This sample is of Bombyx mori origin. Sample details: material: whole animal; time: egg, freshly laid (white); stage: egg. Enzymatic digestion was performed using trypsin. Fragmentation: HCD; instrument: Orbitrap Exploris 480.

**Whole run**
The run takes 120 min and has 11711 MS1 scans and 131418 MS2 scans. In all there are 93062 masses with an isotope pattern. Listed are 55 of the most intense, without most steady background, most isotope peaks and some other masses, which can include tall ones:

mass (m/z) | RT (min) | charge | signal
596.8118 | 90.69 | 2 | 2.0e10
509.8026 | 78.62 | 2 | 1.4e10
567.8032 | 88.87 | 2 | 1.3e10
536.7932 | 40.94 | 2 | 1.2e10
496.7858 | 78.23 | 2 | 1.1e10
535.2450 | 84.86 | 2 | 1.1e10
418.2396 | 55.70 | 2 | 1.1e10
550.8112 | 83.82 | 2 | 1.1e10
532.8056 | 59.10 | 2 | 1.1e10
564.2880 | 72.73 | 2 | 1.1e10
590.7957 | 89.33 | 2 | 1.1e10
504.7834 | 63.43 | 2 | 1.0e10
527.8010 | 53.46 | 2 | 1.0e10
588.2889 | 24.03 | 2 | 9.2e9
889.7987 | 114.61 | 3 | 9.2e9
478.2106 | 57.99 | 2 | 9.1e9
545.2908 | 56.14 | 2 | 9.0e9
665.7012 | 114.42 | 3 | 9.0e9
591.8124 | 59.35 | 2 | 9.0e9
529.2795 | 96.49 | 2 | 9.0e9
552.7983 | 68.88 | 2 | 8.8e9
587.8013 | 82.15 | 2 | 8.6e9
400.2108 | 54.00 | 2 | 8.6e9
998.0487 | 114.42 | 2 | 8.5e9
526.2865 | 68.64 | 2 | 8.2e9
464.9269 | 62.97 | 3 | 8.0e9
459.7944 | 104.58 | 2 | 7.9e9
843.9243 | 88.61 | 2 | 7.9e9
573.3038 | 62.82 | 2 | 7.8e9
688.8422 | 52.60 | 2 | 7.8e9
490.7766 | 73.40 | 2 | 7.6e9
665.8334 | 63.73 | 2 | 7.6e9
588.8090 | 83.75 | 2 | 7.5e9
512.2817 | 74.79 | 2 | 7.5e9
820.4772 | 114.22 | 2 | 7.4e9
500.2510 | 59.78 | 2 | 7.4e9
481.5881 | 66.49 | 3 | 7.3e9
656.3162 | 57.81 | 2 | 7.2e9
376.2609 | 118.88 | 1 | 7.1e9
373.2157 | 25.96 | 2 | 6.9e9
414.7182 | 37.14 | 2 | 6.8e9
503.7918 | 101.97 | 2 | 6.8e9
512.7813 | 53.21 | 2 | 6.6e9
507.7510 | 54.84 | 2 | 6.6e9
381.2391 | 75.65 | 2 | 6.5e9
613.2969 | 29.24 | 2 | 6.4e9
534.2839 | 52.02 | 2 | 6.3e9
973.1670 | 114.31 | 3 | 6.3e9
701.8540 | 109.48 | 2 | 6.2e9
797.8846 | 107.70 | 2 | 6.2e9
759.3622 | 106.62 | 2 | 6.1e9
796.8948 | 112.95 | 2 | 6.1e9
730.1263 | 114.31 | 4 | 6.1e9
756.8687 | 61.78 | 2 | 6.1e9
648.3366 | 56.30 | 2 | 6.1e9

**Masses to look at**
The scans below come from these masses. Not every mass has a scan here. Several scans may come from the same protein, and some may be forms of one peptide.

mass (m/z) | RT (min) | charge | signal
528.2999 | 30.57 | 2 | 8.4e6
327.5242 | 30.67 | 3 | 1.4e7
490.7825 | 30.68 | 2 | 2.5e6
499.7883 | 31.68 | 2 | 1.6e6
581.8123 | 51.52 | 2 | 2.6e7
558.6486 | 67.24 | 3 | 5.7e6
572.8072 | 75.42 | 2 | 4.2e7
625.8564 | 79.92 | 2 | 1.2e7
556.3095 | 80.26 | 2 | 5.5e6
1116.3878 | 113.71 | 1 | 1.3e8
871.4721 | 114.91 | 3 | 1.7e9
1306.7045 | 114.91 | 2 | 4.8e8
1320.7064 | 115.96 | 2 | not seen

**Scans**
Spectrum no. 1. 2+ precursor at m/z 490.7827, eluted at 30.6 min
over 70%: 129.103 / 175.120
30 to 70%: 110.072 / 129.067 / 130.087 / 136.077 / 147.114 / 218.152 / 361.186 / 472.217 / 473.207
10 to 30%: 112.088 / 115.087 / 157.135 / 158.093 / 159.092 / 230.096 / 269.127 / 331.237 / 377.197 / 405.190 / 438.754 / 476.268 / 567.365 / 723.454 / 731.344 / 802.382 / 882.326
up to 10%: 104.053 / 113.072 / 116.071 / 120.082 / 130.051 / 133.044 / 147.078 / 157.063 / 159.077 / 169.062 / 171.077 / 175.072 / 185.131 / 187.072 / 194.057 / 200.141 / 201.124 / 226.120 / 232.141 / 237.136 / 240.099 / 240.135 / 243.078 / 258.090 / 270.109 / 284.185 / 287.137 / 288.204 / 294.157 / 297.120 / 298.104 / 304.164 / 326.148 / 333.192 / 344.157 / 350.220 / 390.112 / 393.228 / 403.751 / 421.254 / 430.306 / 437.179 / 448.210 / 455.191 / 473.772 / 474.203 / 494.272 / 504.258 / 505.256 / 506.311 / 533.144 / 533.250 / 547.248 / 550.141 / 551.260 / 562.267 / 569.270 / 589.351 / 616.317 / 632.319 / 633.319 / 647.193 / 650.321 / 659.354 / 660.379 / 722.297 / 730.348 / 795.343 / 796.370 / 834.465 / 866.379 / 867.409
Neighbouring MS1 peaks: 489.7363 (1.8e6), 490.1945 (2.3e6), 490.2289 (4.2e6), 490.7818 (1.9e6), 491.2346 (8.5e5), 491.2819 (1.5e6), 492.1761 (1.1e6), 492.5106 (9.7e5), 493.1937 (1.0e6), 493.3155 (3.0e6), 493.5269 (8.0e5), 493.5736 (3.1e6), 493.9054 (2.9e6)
Ions assigned:
* 147.11 = y1 +K
* 218.15 = y2 +A
* 331.24 = y3 +I
* 430.31 = y4 +V
* 567.37 = y5 +H
* 284.19 = y5^2+
* 723.45 = y7 +GV
* 403.75 = y8^2+ +T(-h2o)
* 175.07 = b2 +SS
* 551.26 = b6
* 650.32 = b7 +V
* 129.10 = y1-H2O
* 130.09 = y1-NH3
* 200.14 = y2-H2O
* 201.12 = y2-NH3
* 438.75 = y9-NH3^2+
* 157.06 = b2-H2O
* 240.10 = b3-H2O
* 297.12 = b4-H2O
* 533.25 = b6-H2O
* 632.32 = b7-H2O
* 147.08 = a2
* 240.14 = T(-h2o)GV internal
* 294.16 = GVH internal
* 350.22 = HVI internal
* 377.20 = T(-h2o)GVH internal
* 393.23 = GVHV internal
* 110.07 = Imm-H
Candidate peptides:
1) SST(-h2o)GVHVIAK - 85%
From: Apolipophorins (A0A8R2AKU9)

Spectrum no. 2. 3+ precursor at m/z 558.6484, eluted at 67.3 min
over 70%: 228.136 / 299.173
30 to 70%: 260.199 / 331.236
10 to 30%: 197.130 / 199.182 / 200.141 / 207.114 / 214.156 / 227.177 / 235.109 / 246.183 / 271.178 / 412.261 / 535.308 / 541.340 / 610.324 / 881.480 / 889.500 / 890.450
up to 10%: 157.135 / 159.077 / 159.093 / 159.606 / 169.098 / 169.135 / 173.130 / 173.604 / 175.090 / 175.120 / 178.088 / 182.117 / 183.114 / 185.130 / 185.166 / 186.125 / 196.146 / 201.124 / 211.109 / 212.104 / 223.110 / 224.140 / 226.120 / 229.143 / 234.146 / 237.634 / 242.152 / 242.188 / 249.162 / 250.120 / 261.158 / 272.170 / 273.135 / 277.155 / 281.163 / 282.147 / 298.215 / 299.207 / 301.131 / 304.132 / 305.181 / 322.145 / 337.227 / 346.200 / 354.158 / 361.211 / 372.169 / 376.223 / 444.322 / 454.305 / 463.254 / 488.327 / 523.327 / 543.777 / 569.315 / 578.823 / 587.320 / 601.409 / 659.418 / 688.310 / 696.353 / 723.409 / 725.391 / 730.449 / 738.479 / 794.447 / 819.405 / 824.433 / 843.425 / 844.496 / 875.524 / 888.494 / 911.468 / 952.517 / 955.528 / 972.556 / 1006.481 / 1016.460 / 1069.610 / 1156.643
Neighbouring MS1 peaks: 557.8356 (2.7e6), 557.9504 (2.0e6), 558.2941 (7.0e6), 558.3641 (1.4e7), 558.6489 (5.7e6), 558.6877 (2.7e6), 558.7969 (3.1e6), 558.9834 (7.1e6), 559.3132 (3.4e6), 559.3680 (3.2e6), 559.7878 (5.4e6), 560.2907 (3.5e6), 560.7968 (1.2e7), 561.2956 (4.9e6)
Ions assigned:
* 246.18 = y2 +VK
* 361.21 = y3 +D
* 659.42 = y5 +K(cam)I
* 730.45 = y6 +A
* 844.50 = y7 +N
* 972.56 = y8 +Q
* 1069.61 = y9 +P
* 535.31 = y9^2+
* 1156.64 = y10 +S
* 578.82 = y10^2+
* 242.15 = b2 +QI
* 955.53 = y8-NH3
* 224.14 = b2-H2O
* 337.23 = b3-H2O
* 587.32 = b5-H2O
* 214.16 = a2
Candidate peptides:
1) QIIYSPQNAK(cam)IDVK - 40%
From: Apolipophorins (A0A8R2AKU9), if the peptide is right

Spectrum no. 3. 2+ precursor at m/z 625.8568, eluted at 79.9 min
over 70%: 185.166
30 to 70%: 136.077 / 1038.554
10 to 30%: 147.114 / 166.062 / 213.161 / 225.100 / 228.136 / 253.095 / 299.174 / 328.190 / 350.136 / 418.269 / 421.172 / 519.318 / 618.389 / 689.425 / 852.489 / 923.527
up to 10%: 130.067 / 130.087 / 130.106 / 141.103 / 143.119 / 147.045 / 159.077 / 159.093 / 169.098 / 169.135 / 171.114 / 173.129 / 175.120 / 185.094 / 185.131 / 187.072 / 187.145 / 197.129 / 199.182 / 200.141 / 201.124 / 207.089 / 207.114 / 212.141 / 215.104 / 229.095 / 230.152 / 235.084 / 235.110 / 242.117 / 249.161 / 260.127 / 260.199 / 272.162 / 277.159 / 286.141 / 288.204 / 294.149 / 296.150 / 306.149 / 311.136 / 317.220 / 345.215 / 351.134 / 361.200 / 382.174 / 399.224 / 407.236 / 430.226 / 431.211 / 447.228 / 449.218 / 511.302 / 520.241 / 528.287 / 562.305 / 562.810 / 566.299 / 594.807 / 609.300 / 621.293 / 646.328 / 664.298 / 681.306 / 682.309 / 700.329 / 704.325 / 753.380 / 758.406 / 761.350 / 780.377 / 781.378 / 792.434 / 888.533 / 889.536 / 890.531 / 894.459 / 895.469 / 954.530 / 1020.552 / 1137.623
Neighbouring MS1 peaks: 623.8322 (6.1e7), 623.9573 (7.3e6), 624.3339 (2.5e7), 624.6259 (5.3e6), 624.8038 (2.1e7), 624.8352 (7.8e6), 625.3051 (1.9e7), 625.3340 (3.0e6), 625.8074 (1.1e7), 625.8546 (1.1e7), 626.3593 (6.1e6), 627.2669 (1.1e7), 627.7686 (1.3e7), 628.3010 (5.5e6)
Ions assigned:
* 147.11 = y1 +K
* 260.20 = y2 +L
* 317.22 = y3 +G
* 418.27 = y4 +T
* 519.32 = y5 +T
* 618.39 = y6 +V
* 689.43 = y7 +A
* 345.22 = y7^2+
* 852.49 = y8 +Y
* 923.53 = y9 +A
* 1038.55 = y10 +D
* 1137.62 = y11 +V
* 213.16 = b2 +LV
* 328.19 = b3 +D
* 399.22 = b4 +A
* 130.09 = y1-NH3
* 1020.55 = y10-H2O
* 185.17 = a2
* 143.12 = AV-CO internal
* 159.08 = TG internal
* 171.11 = AV internal
* 173.13 = VT-CO internal
* 187.07 = DA internal
* 201.12 = VT internal
* 207.11 = AY-CO internal
* 215.10 = VD internal
* 235.11 = AY internal
* 242.12 = TTG-H2O internal
* 260.13 = TTG internal
* 272.16 = AVT internal
* 286.14 = VDA internal
* 306.15 = AYA internal
* 350.14 = DAY internal
* 421.17 = DAYA internal
* 136.08 = Imm-Y
Candidate peptides:
1) LVDAYAVTTGLK - 99%
From: Apolipophorins (A0A8R2AKU9)

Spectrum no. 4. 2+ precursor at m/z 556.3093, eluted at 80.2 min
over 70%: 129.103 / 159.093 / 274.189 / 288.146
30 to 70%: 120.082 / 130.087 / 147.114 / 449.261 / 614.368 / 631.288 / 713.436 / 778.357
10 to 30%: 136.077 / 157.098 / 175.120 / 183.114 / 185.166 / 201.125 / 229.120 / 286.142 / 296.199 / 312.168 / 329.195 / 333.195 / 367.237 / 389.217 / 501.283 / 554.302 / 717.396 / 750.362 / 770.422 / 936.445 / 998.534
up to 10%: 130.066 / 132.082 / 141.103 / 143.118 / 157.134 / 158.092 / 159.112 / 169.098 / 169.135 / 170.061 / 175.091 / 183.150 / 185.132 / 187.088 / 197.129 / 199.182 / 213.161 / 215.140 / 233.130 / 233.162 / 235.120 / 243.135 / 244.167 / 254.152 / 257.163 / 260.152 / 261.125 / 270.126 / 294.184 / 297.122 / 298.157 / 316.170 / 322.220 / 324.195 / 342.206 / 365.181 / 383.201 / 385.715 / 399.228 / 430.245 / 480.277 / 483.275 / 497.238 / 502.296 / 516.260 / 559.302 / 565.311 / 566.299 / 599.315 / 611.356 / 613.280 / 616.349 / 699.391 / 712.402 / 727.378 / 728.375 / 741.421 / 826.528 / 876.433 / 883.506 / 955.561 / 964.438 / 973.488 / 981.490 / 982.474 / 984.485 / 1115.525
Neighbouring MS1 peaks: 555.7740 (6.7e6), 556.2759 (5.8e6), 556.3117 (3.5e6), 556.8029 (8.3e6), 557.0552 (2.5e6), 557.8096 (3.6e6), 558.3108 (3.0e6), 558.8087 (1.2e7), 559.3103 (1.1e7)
Ions assigned:
* 175.12 = y1 +R
* 274.19 = y2 +V
* 389.22 = y3 +D
* 616.35 = y5 +NI
* 699.39 = y6 +T(-h2o)
* 770.42 = y7 +A
* 385.72 = y7^2+
* 883.51 = y8 +L
* 998.53 = y9 +D
* 229.12 = b2 +LD
* 342.21 = b3 +L
* 158.09 = y1-NH3
* 257.16 = y2-NH3
* 599.32 = y5-NH3
* 324.20 = b3-H2O
* 201.13 = a2
Candidate peptides:
1) LDLAT(-h2o)NIDVR - 25%
From: Apolipophorins (A0A8R2AKU9), if the peptide is right

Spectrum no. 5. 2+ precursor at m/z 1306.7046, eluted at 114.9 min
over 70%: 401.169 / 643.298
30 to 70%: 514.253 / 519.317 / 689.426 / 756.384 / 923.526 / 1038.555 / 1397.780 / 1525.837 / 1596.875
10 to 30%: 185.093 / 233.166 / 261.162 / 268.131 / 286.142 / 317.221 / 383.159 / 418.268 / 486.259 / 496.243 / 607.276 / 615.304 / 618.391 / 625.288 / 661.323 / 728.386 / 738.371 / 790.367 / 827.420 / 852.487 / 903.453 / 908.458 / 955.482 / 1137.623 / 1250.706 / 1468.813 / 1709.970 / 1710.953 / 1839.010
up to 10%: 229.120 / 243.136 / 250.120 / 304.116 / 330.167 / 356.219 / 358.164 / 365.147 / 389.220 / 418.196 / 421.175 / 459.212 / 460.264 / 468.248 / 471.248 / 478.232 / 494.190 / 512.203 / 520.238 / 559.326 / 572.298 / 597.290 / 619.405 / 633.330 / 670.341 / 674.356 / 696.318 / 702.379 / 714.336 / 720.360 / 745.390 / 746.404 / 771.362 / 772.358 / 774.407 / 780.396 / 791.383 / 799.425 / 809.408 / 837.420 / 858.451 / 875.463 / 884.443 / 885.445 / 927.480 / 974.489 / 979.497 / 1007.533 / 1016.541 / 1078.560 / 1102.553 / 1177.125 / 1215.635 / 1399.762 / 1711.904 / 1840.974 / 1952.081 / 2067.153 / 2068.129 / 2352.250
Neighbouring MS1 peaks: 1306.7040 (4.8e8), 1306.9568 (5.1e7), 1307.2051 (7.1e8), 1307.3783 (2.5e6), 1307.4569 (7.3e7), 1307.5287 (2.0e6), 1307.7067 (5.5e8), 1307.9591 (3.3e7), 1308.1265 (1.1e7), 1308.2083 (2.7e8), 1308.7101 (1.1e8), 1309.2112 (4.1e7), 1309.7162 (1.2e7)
Compared with scan 3, this peptide measures about 1361.70 Da heavier. Recurring here: that scan's y4, y5, y6, y7, y8, y9, y10 and y11.
Ions assigned:
* 317.22 = y3 +GLK
* 418.27 = y4 +T
* 519.32 = y5 +T
* 618.39 = y6 +V
* 689.43 = y7 +A
* 852.49 = y8 +Y
* 923.53 = y9 +A
* 1038.56 = y10 +D
* 1137.62 = y11 +V
* 1250.71 = y12 +L
* 1397.78 = y13 +F
* 1468.81 = y14 +A
* 1525.84 = y15 +G
* 1596.88 = y16 +A
* 1709.97 = y17 +I
* 1839.01 = y18 +E
* 1952.08 = y19 +L
* 2352.25 = y23
* 261.16 = b2 +FI
* 661.32 = b6
* 774.41 = b7 +L
* 903.45 = b8 +E
* 1016.54 = b9 +I
* 1215.64 = b12 +AGA
* 885.45 = b8-H2O
* 233.17 = a2
* 633.33 = a6
* 875.46 = a8
* 185.09 = PS internal
* 229.12 = DL internal
* 243.14 = LE internal
* 268.13 = PST-H2O internal
* 286.14 = PST internal
* 304.12 = STD internal
* 330.17 = TDL internal
* 356.22 = LEI internal
* 358.16 = DLE internal
* 389.22 = GAFL internal
* 401.17 = PSTD internal
* 421.18 = DAYA internal
* 459.21 = TDLE internal
* 471.25 = DLEI internal
* 514.25 = PSTDL internal
* 643.30 = PSTDLE internal
Candidate peptides:
1) FIPSTDLEIAGAFLVDAYAVTTGLK - 99%
From: Apolipophorins (A0A8R2AKU9)

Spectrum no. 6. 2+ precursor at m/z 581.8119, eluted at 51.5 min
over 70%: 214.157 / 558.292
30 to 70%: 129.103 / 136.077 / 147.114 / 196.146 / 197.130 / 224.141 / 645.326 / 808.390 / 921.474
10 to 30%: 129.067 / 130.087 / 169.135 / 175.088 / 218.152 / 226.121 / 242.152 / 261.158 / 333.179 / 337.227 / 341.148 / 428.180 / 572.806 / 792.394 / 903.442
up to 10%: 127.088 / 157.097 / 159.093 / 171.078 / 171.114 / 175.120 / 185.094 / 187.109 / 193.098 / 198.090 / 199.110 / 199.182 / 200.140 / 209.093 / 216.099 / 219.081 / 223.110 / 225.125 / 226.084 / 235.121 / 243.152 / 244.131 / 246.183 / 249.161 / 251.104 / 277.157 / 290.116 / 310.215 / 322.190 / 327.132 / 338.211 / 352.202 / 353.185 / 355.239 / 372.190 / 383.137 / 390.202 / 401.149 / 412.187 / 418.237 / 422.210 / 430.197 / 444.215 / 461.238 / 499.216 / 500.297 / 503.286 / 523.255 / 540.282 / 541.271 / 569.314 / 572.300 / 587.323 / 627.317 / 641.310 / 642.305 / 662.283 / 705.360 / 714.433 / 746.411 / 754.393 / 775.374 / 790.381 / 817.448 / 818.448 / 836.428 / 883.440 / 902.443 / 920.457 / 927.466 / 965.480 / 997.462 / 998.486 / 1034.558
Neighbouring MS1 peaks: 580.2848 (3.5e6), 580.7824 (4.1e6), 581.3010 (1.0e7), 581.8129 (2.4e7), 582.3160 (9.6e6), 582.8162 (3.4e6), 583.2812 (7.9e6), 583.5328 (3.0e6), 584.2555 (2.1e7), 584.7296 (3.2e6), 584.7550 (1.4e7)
Ions assigned:
* 147.11 = y1 +K
* 218.15 = y2 +A
* 333.18 = y3 +N(deam)
* 461.24 = y4 +Q
* 558.29 = y5 +P
* 645.33 = y6 +S
* 808.39 = y7 +Y
* 921.47 = y8 +I
* 1034.56 = y9 +I
* 242.15 = b2 +QI
* 355.24 = b3 +I
* 129.10 = y1-H2O
* 130.09 = y1-NH3
* 200.14 = y2-H2O
* 444.22 = y4-NH3
* 541.27 = y5-NH3
* 627.32 = y6-H2O
* 790.38 = y7-H2O
* 224.14 = b2-H2O
* 225.13 = b2-NH3
* 337.23 = b3-H2O
* 338.21 = b3-NH3
* 587.32 = b5-H2O
* 927.47 = b8-H2O
* 214.16 = a2
* 572.81 = precursor-H2O^2+
* 157.10 = SP-CO internal
* 185.09 = SP internal
* 223.11 = YS-CO internal
* 226.12 = PQ internal
* 249.16 = IY-CO internal
* 251.10 = YS internal
* 277.16 = IY internal
* 341.15 = PQN(deam) internal
* 412.19 = PQN(deam)A internal
* 428.18 = SPQN(deam) internal
* 136.08 = Imm-Y
Candidate peptides:
1) QIIYSPQN(deam)AK - 99%
From: Apolipophorins (A0A8R2AKU9)

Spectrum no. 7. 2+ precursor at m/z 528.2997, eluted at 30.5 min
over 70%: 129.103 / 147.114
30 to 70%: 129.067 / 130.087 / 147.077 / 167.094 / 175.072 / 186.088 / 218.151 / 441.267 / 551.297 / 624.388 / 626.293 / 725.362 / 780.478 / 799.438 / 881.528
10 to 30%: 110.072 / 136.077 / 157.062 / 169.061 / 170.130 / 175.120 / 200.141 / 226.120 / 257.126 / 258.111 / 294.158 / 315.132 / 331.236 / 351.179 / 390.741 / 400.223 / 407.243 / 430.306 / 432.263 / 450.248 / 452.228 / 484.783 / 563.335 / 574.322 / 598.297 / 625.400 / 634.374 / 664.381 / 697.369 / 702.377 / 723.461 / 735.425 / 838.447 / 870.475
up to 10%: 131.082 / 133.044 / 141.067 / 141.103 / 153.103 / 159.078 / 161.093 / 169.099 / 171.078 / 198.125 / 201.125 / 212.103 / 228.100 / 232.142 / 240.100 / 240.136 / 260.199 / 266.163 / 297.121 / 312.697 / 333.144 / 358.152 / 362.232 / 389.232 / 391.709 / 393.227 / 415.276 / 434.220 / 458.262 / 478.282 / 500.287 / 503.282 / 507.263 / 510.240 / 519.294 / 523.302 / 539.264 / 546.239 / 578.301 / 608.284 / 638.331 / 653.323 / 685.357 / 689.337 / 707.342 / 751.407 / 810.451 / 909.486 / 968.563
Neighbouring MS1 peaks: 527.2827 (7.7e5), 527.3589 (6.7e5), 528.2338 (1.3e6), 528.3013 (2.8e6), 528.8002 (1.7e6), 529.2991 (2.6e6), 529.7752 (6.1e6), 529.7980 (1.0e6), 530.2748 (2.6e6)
Relative to scan 1, this peptide measures about 75.03 Da heavier. Recurring here: that scan's b2, y1, y2, y3 and y4. Shifted by that mass, divided by the ion's charge: scan 1's b6 to 626.29, b7 to 725.36, y8^2+ to 441.27.
Ions assigned:
* 147.11 = y1 +K
* 218.15 = y2 +A
* 331.24 = y3 +I
* 430.31 = y4 +V
* 624.39 = y5 +H(cam)
* 312.70 = y5^2+
* 723.46 = y6 +V
* 362.23 = y6^2+
* 780.48 = y7 +G
* 390.74 = y7^2+
* 881.53 = y8 +T
* 441.27 = y8^2+
* 968.56 = y9 +S
* 484.78 = y9^2+
* 175.07 = b2 +SS
* 333.14 = b4 +TG
* 626.29 = b6 +VH(cam)
* 725.36 = b7 +V
* 838.45 = b8 +I
* 909.49 = b9 +A
* 129.10 = y1-H2O
* 130.09 = y1-NH3
* 200.14 = y2-H2O
* 201.13 = y2-NH3
* 432.26 = y8-H2O^2+
* 157.06 = b2-H2O
* 258.11 = b3-H2O
* 315.13 = b4-H2O
* 608.28 = b6-H2O
* 147.08 = a2
* 598.30 = a6
* 697.37 = a7
* 810.45 = a8
* 519.29 = precursor-H2O^2+
* 131.08 = TG-CO internal
* 141.07 = TG-H2O internal
* 159.08 = TG internal
* 266.16 = VH(cam)-CO internal
* 294.16 = VH(cam) internal
* 351.18 = GVH(cam) internal
* 393.23 = VH(cam)V internal
* 407.24 = H(cam)VI internal
* 450.25 = GVH(cam)V internal
* 452.23 = TGVH(cam) internal
* 478.28 = H(cam)VIA internal
* 110.07 = Imm-H
Candidate peptides:
1) SSTGVH(cam)VIAK - 90%
From: Apolipophorins (A0A8R2AKU9)

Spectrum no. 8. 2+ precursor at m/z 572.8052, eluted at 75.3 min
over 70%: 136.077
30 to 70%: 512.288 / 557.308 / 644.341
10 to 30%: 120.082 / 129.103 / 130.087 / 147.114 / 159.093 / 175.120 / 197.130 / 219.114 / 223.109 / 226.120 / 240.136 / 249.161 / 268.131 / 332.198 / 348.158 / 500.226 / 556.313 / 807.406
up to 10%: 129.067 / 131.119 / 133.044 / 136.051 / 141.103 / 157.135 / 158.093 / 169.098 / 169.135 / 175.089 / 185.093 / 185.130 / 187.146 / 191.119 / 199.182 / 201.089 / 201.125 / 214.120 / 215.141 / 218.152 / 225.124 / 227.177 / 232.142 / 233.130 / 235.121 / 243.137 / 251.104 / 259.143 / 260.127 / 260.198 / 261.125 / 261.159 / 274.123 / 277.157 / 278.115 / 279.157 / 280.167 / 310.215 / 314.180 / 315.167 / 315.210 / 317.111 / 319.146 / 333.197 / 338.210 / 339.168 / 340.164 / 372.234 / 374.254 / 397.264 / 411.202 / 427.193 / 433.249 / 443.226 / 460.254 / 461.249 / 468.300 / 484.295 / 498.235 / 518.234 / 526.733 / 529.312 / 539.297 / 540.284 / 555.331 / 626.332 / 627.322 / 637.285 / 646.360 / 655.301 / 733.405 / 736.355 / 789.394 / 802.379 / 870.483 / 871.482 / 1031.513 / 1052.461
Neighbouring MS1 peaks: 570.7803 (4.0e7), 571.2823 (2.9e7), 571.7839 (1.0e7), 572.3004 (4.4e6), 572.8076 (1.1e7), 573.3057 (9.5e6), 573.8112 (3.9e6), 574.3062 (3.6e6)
Ions assigned:
* 147.11 = y1 +K
* 218.15 = y2 +A
* 332.20 = y3 +N
* 460.25 = y4 +Q
* 557.31 = y5 +P
* 279.16 = y5^2+
* 644.34 = y6 +S
* 807.41 = y7 +Y
* 225.12 = b2 +(pyro)-QI
* 338.21 = b3 +I
* 129.10 = y1-H2O
* 130.09 = y1-NH3
* 201.13 = y2-NH3
* 315.17 = y3-NH3
* 443.23 = y4-NH3
* 540.28 = y5-NH3
* 626.33 = y6-H2O
* 789.39 = y7-H2O
* 197.13 = a2
* 310.22 = a3
* 340.16 = PQN internal
* 348.16 = YSP internal
* 411.20 = PQNA internal
* 427.19 = SPQN internal
* 136.08 = Imm-Y
Candidate peptides:
1) (pyro)-QIIYSPQNAK - 99%
From: Apolipophorins (A0A8R2AKU9)

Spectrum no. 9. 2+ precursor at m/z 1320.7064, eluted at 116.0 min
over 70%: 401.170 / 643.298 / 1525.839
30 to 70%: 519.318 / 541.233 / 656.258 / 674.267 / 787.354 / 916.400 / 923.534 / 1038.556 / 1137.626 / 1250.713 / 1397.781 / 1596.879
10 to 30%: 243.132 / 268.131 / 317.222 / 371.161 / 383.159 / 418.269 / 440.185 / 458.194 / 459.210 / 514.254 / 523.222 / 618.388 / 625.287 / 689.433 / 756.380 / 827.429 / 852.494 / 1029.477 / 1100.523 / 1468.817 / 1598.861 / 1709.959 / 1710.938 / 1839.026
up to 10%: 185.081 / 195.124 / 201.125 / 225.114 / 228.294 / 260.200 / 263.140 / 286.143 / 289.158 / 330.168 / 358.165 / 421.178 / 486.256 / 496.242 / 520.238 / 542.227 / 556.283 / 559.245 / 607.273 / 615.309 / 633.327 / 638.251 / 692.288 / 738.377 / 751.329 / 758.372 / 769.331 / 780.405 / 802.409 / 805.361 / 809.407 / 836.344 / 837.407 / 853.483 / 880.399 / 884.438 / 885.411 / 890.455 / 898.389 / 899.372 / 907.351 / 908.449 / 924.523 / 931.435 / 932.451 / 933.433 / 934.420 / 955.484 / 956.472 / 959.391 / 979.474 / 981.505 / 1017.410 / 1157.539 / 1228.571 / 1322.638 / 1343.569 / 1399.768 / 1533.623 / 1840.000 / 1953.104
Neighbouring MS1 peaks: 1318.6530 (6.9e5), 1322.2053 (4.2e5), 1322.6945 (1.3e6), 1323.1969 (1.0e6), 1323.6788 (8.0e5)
Relative to scan 5, this peptide measures about 28.00 Da heavier. The peaks in common include scan 5's y11, y12, y13, y14, y15, y16, y17 and y18. Moved by the same mass: that scan's b2 to 289.16, b7 to 802.41.
Ions assigned:
* 260.20 = y2 +LK
* 317.22 = y3 +G
* 418.27 = y4 +T
* 519.32 = y5 +T
* 618.39 = y6 +V
* 689.43 = y7 +A
* 852.49 = y8 +Y
* 923.53 = y9 +A
* 1038.56 = y10 +D
* 1137.63 = y11 +V
* 1250.71 = y12 +L
* 1397.78 = y13 +F
* 1468.82 = y14 +A
* 1525.84 = y15 +G
* 1596.88 = y16 +A
* 1709.96 = y17 +I
* 1839.03 = y18 +E
* 289.16 = b2 +(fo)-FI
* 802.41 = b7
* 556.28 = b5-H2O
* 268.13 = PST-H2O internal
* 286.14 = PST internal
* 330.17 = TDL internal
* 358.17 = DLE internal
* 401.17 = PSTD internal
* 421.18 = DAYA internal
* 459.21 = TDLE internal
* 514.25 = PSTDL internal
* 643.30 = PSTDLE internal
Candidate peptides:
1) (fo)-FIPSTDLEIAGAFLVDAYAVTTGLK - 85%
From: Apolipophorins (A0A8R2AKU9)

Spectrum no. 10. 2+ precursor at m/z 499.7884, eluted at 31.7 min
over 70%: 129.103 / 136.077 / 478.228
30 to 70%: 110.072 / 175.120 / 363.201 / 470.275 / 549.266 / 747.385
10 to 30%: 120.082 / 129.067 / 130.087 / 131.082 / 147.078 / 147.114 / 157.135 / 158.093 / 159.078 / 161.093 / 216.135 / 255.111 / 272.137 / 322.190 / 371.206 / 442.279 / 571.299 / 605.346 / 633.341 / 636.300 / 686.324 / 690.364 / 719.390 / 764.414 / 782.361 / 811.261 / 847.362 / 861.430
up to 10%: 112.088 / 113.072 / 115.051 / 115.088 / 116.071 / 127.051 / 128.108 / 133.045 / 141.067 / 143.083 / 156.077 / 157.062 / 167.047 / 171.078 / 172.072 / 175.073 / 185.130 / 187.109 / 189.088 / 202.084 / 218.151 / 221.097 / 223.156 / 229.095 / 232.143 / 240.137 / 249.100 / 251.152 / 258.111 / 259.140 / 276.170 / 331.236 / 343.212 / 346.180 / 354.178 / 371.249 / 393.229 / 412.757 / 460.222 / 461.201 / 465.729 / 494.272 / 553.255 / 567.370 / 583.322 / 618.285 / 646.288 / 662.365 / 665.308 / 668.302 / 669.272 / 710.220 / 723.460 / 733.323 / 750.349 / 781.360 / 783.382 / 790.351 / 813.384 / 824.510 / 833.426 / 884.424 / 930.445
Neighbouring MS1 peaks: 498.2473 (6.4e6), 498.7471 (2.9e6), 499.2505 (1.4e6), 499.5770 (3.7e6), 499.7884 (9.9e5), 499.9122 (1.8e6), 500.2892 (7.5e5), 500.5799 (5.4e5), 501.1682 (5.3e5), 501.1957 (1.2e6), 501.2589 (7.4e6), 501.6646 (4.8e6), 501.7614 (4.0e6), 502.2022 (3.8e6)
Compared with scan 7, the neutral mass is about 57.02 Da lighter. Shared peaks include scan 7's b2, y1, y2 and y3. Moved by the same mass, divided by the ion's charge: scan 7's y5 to 567.37, y7 to 723.46, y8 to 824.51, y8^2+ to 412.76.
Ions assigned:
* 147.11 = y1 +K
* 218.15 = y2 +A
* 331.24 = y3 +I
* 567.37 = y5 +HV
* 723.46 = y7 +GV
* 824.51 = y8 +T
* 412.76 = y8^2+
* 175.07 = b2 +SS
* 129.10 = y1-H2O
* 130.09 = y1-NH3
* 157.06 = b2-H2O
* 258.11 = b3-H2O
* 147.08 = a2
* 110.07 = Imm-H
Candidate peptides:
1) SSTGVHVIAK - 90%
From: Apolipophorins (A0A8R2AKU9)
Apparently also in the isolation window: DRVVYGGNSADSTR (3+), giving y1 175.12, b2 272.14, y2 276.17, y3 363.20, b3 371.21, b4 470.28, y4 478.23, y5 549.27, b5 633.34, y6 636.30, b6 690.36, b7 747.39, y7 750.35, b8 861.43

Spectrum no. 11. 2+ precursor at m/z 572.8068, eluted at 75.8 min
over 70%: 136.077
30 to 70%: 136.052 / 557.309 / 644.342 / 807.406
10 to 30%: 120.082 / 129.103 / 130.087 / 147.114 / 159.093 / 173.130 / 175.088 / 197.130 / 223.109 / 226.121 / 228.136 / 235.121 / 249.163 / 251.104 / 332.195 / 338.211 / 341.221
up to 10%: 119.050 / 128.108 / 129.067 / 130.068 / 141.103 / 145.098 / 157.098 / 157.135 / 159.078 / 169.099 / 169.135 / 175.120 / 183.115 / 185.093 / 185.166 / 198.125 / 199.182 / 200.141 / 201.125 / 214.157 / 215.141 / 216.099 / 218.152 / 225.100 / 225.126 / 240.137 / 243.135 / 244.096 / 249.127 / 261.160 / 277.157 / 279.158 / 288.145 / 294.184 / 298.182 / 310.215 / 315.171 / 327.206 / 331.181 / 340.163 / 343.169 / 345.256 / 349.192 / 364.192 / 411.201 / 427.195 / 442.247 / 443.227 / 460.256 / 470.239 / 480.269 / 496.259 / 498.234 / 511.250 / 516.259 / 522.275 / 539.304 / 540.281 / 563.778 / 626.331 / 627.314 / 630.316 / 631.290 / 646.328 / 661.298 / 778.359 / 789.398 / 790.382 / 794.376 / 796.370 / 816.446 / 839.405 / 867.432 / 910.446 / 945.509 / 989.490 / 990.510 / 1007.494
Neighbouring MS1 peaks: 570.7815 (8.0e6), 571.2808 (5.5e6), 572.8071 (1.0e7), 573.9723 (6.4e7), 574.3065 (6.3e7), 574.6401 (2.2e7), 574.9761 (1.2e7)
Same precursor as scan 8. Recurring here: that scan's y1, y2, y3, y4, y5, y5^2+, y6 and y7.
Ions assigned:
* 147.11 = y1 +K
* 218.15 = y2 +A
* 332.20 = y3 +N
* 460.26 = y4 +Q
* 557.31 = y5 +P
* 279.16 = y5^2+
* 644.34 = y6 +S
* 807.41 = y7 +Y
* 225.13 = b2 +(pyro)-QI
* 338.21 = b3 +I
* 129.10 = y1-H2O
* 130.09 = y1-NH3
* 200.14 = y2-H2O
* 201.13 = y2-NH3
* 315.17 = y3-NH3
* 442.25 = y4-H2O
* 443.23 = y4-NH3
* 540.28 = y5-NH3
* 626.33 = y6-H2O
* 627.31 = y6-NH3
* 789.40 = y7-H2O
* 790.38 = y7-NH3
* 910.45 = b8-NH3
* 197.13 = a2
* 310.22 = a3
* 157.10 = SP-CO internal
* 185.09 = SP internal
* 198.13 = PQ-CO internal
* 223.11 = YS-CO internal
* 226.12 = PQ internal
* 249.16 = IY-CO internal
* 251.10 = YS internal
* 277.16 = IY internal
* 340.16 = PQN internal
* 364.19 = IYS internal
* 411.20 = PQNA internal
* 427.20 = SPQN internal
* 136.08 = Imm-Y
Candidate peptides:
1) (pyro)-QIIYSPQNAK - 99%
From: Apolipophorins (A0A8R2AKU9)

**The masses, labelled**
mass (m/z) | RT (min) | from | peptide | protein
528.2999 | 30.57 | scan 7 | SSTGVH(cam)VIAK | Apolipophorins (A0A8R2AKU9)
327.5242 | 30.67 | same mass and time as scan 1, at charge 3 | SST(-h2o)GVHVIAK | Apolipophorins (A0A8R2AKU9)
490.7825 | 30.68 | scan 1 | SST(-h2o)GVHVIAK | Apolipophorins (A0A8R2AKU9)
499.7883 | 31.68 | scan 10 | SSTGVHVIAK | Apolipophorins (A0A8R2AKU9)
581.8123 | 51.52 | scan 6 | QIIYSPQN(deam)AK | Apolipophorins (A0A8R2AKU9)
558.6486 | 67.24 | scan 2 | QIIYSPQNAK(cam)IDVK (only a guess) | Apolipophorins (A0A8R2AKU9), if the peptide is right
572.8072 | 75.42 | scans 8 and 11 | (pyro)-QIIYSPQNAK | Apolipophorins (A0A8R2AKU9)
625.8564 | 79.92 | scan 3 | LVDAYAVTTGLK | Apolipophorins (A0A8R2AKU9)
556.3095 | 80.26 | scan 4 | LDLAT(-h2o)NIDVR (only a guess) | Apolipophorins (A0A8R2AKU9), if the peptide is right
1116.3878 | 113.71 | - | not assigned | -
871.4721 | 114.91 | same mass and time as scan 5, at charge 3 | FIPSTDLEIAGAFLVDAYAVTTGLK | Apolipophorins (A0A8R2AKU9)
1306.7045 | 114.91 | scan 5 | FIPSTDLEIAGAFLVDAYAVTTGLK | Apolipophorins (A0A8R2AKU9)
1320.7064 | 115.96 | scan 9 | (fo)-FIPSTDLEIAGAFLVDAYAVTTGLK | Apolipophorins (A0A8R2AKU9)

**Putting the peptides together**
- Scans 1, 3, 5, 6, 7, 8, 9, 10 and 11: 4 peptides of Apolipophorins (A0A8R2AKU9). These scans cover residues 828-837, 842-866 and 873-882 of its 3314 residues. Scans 2 and 4 may belong here too.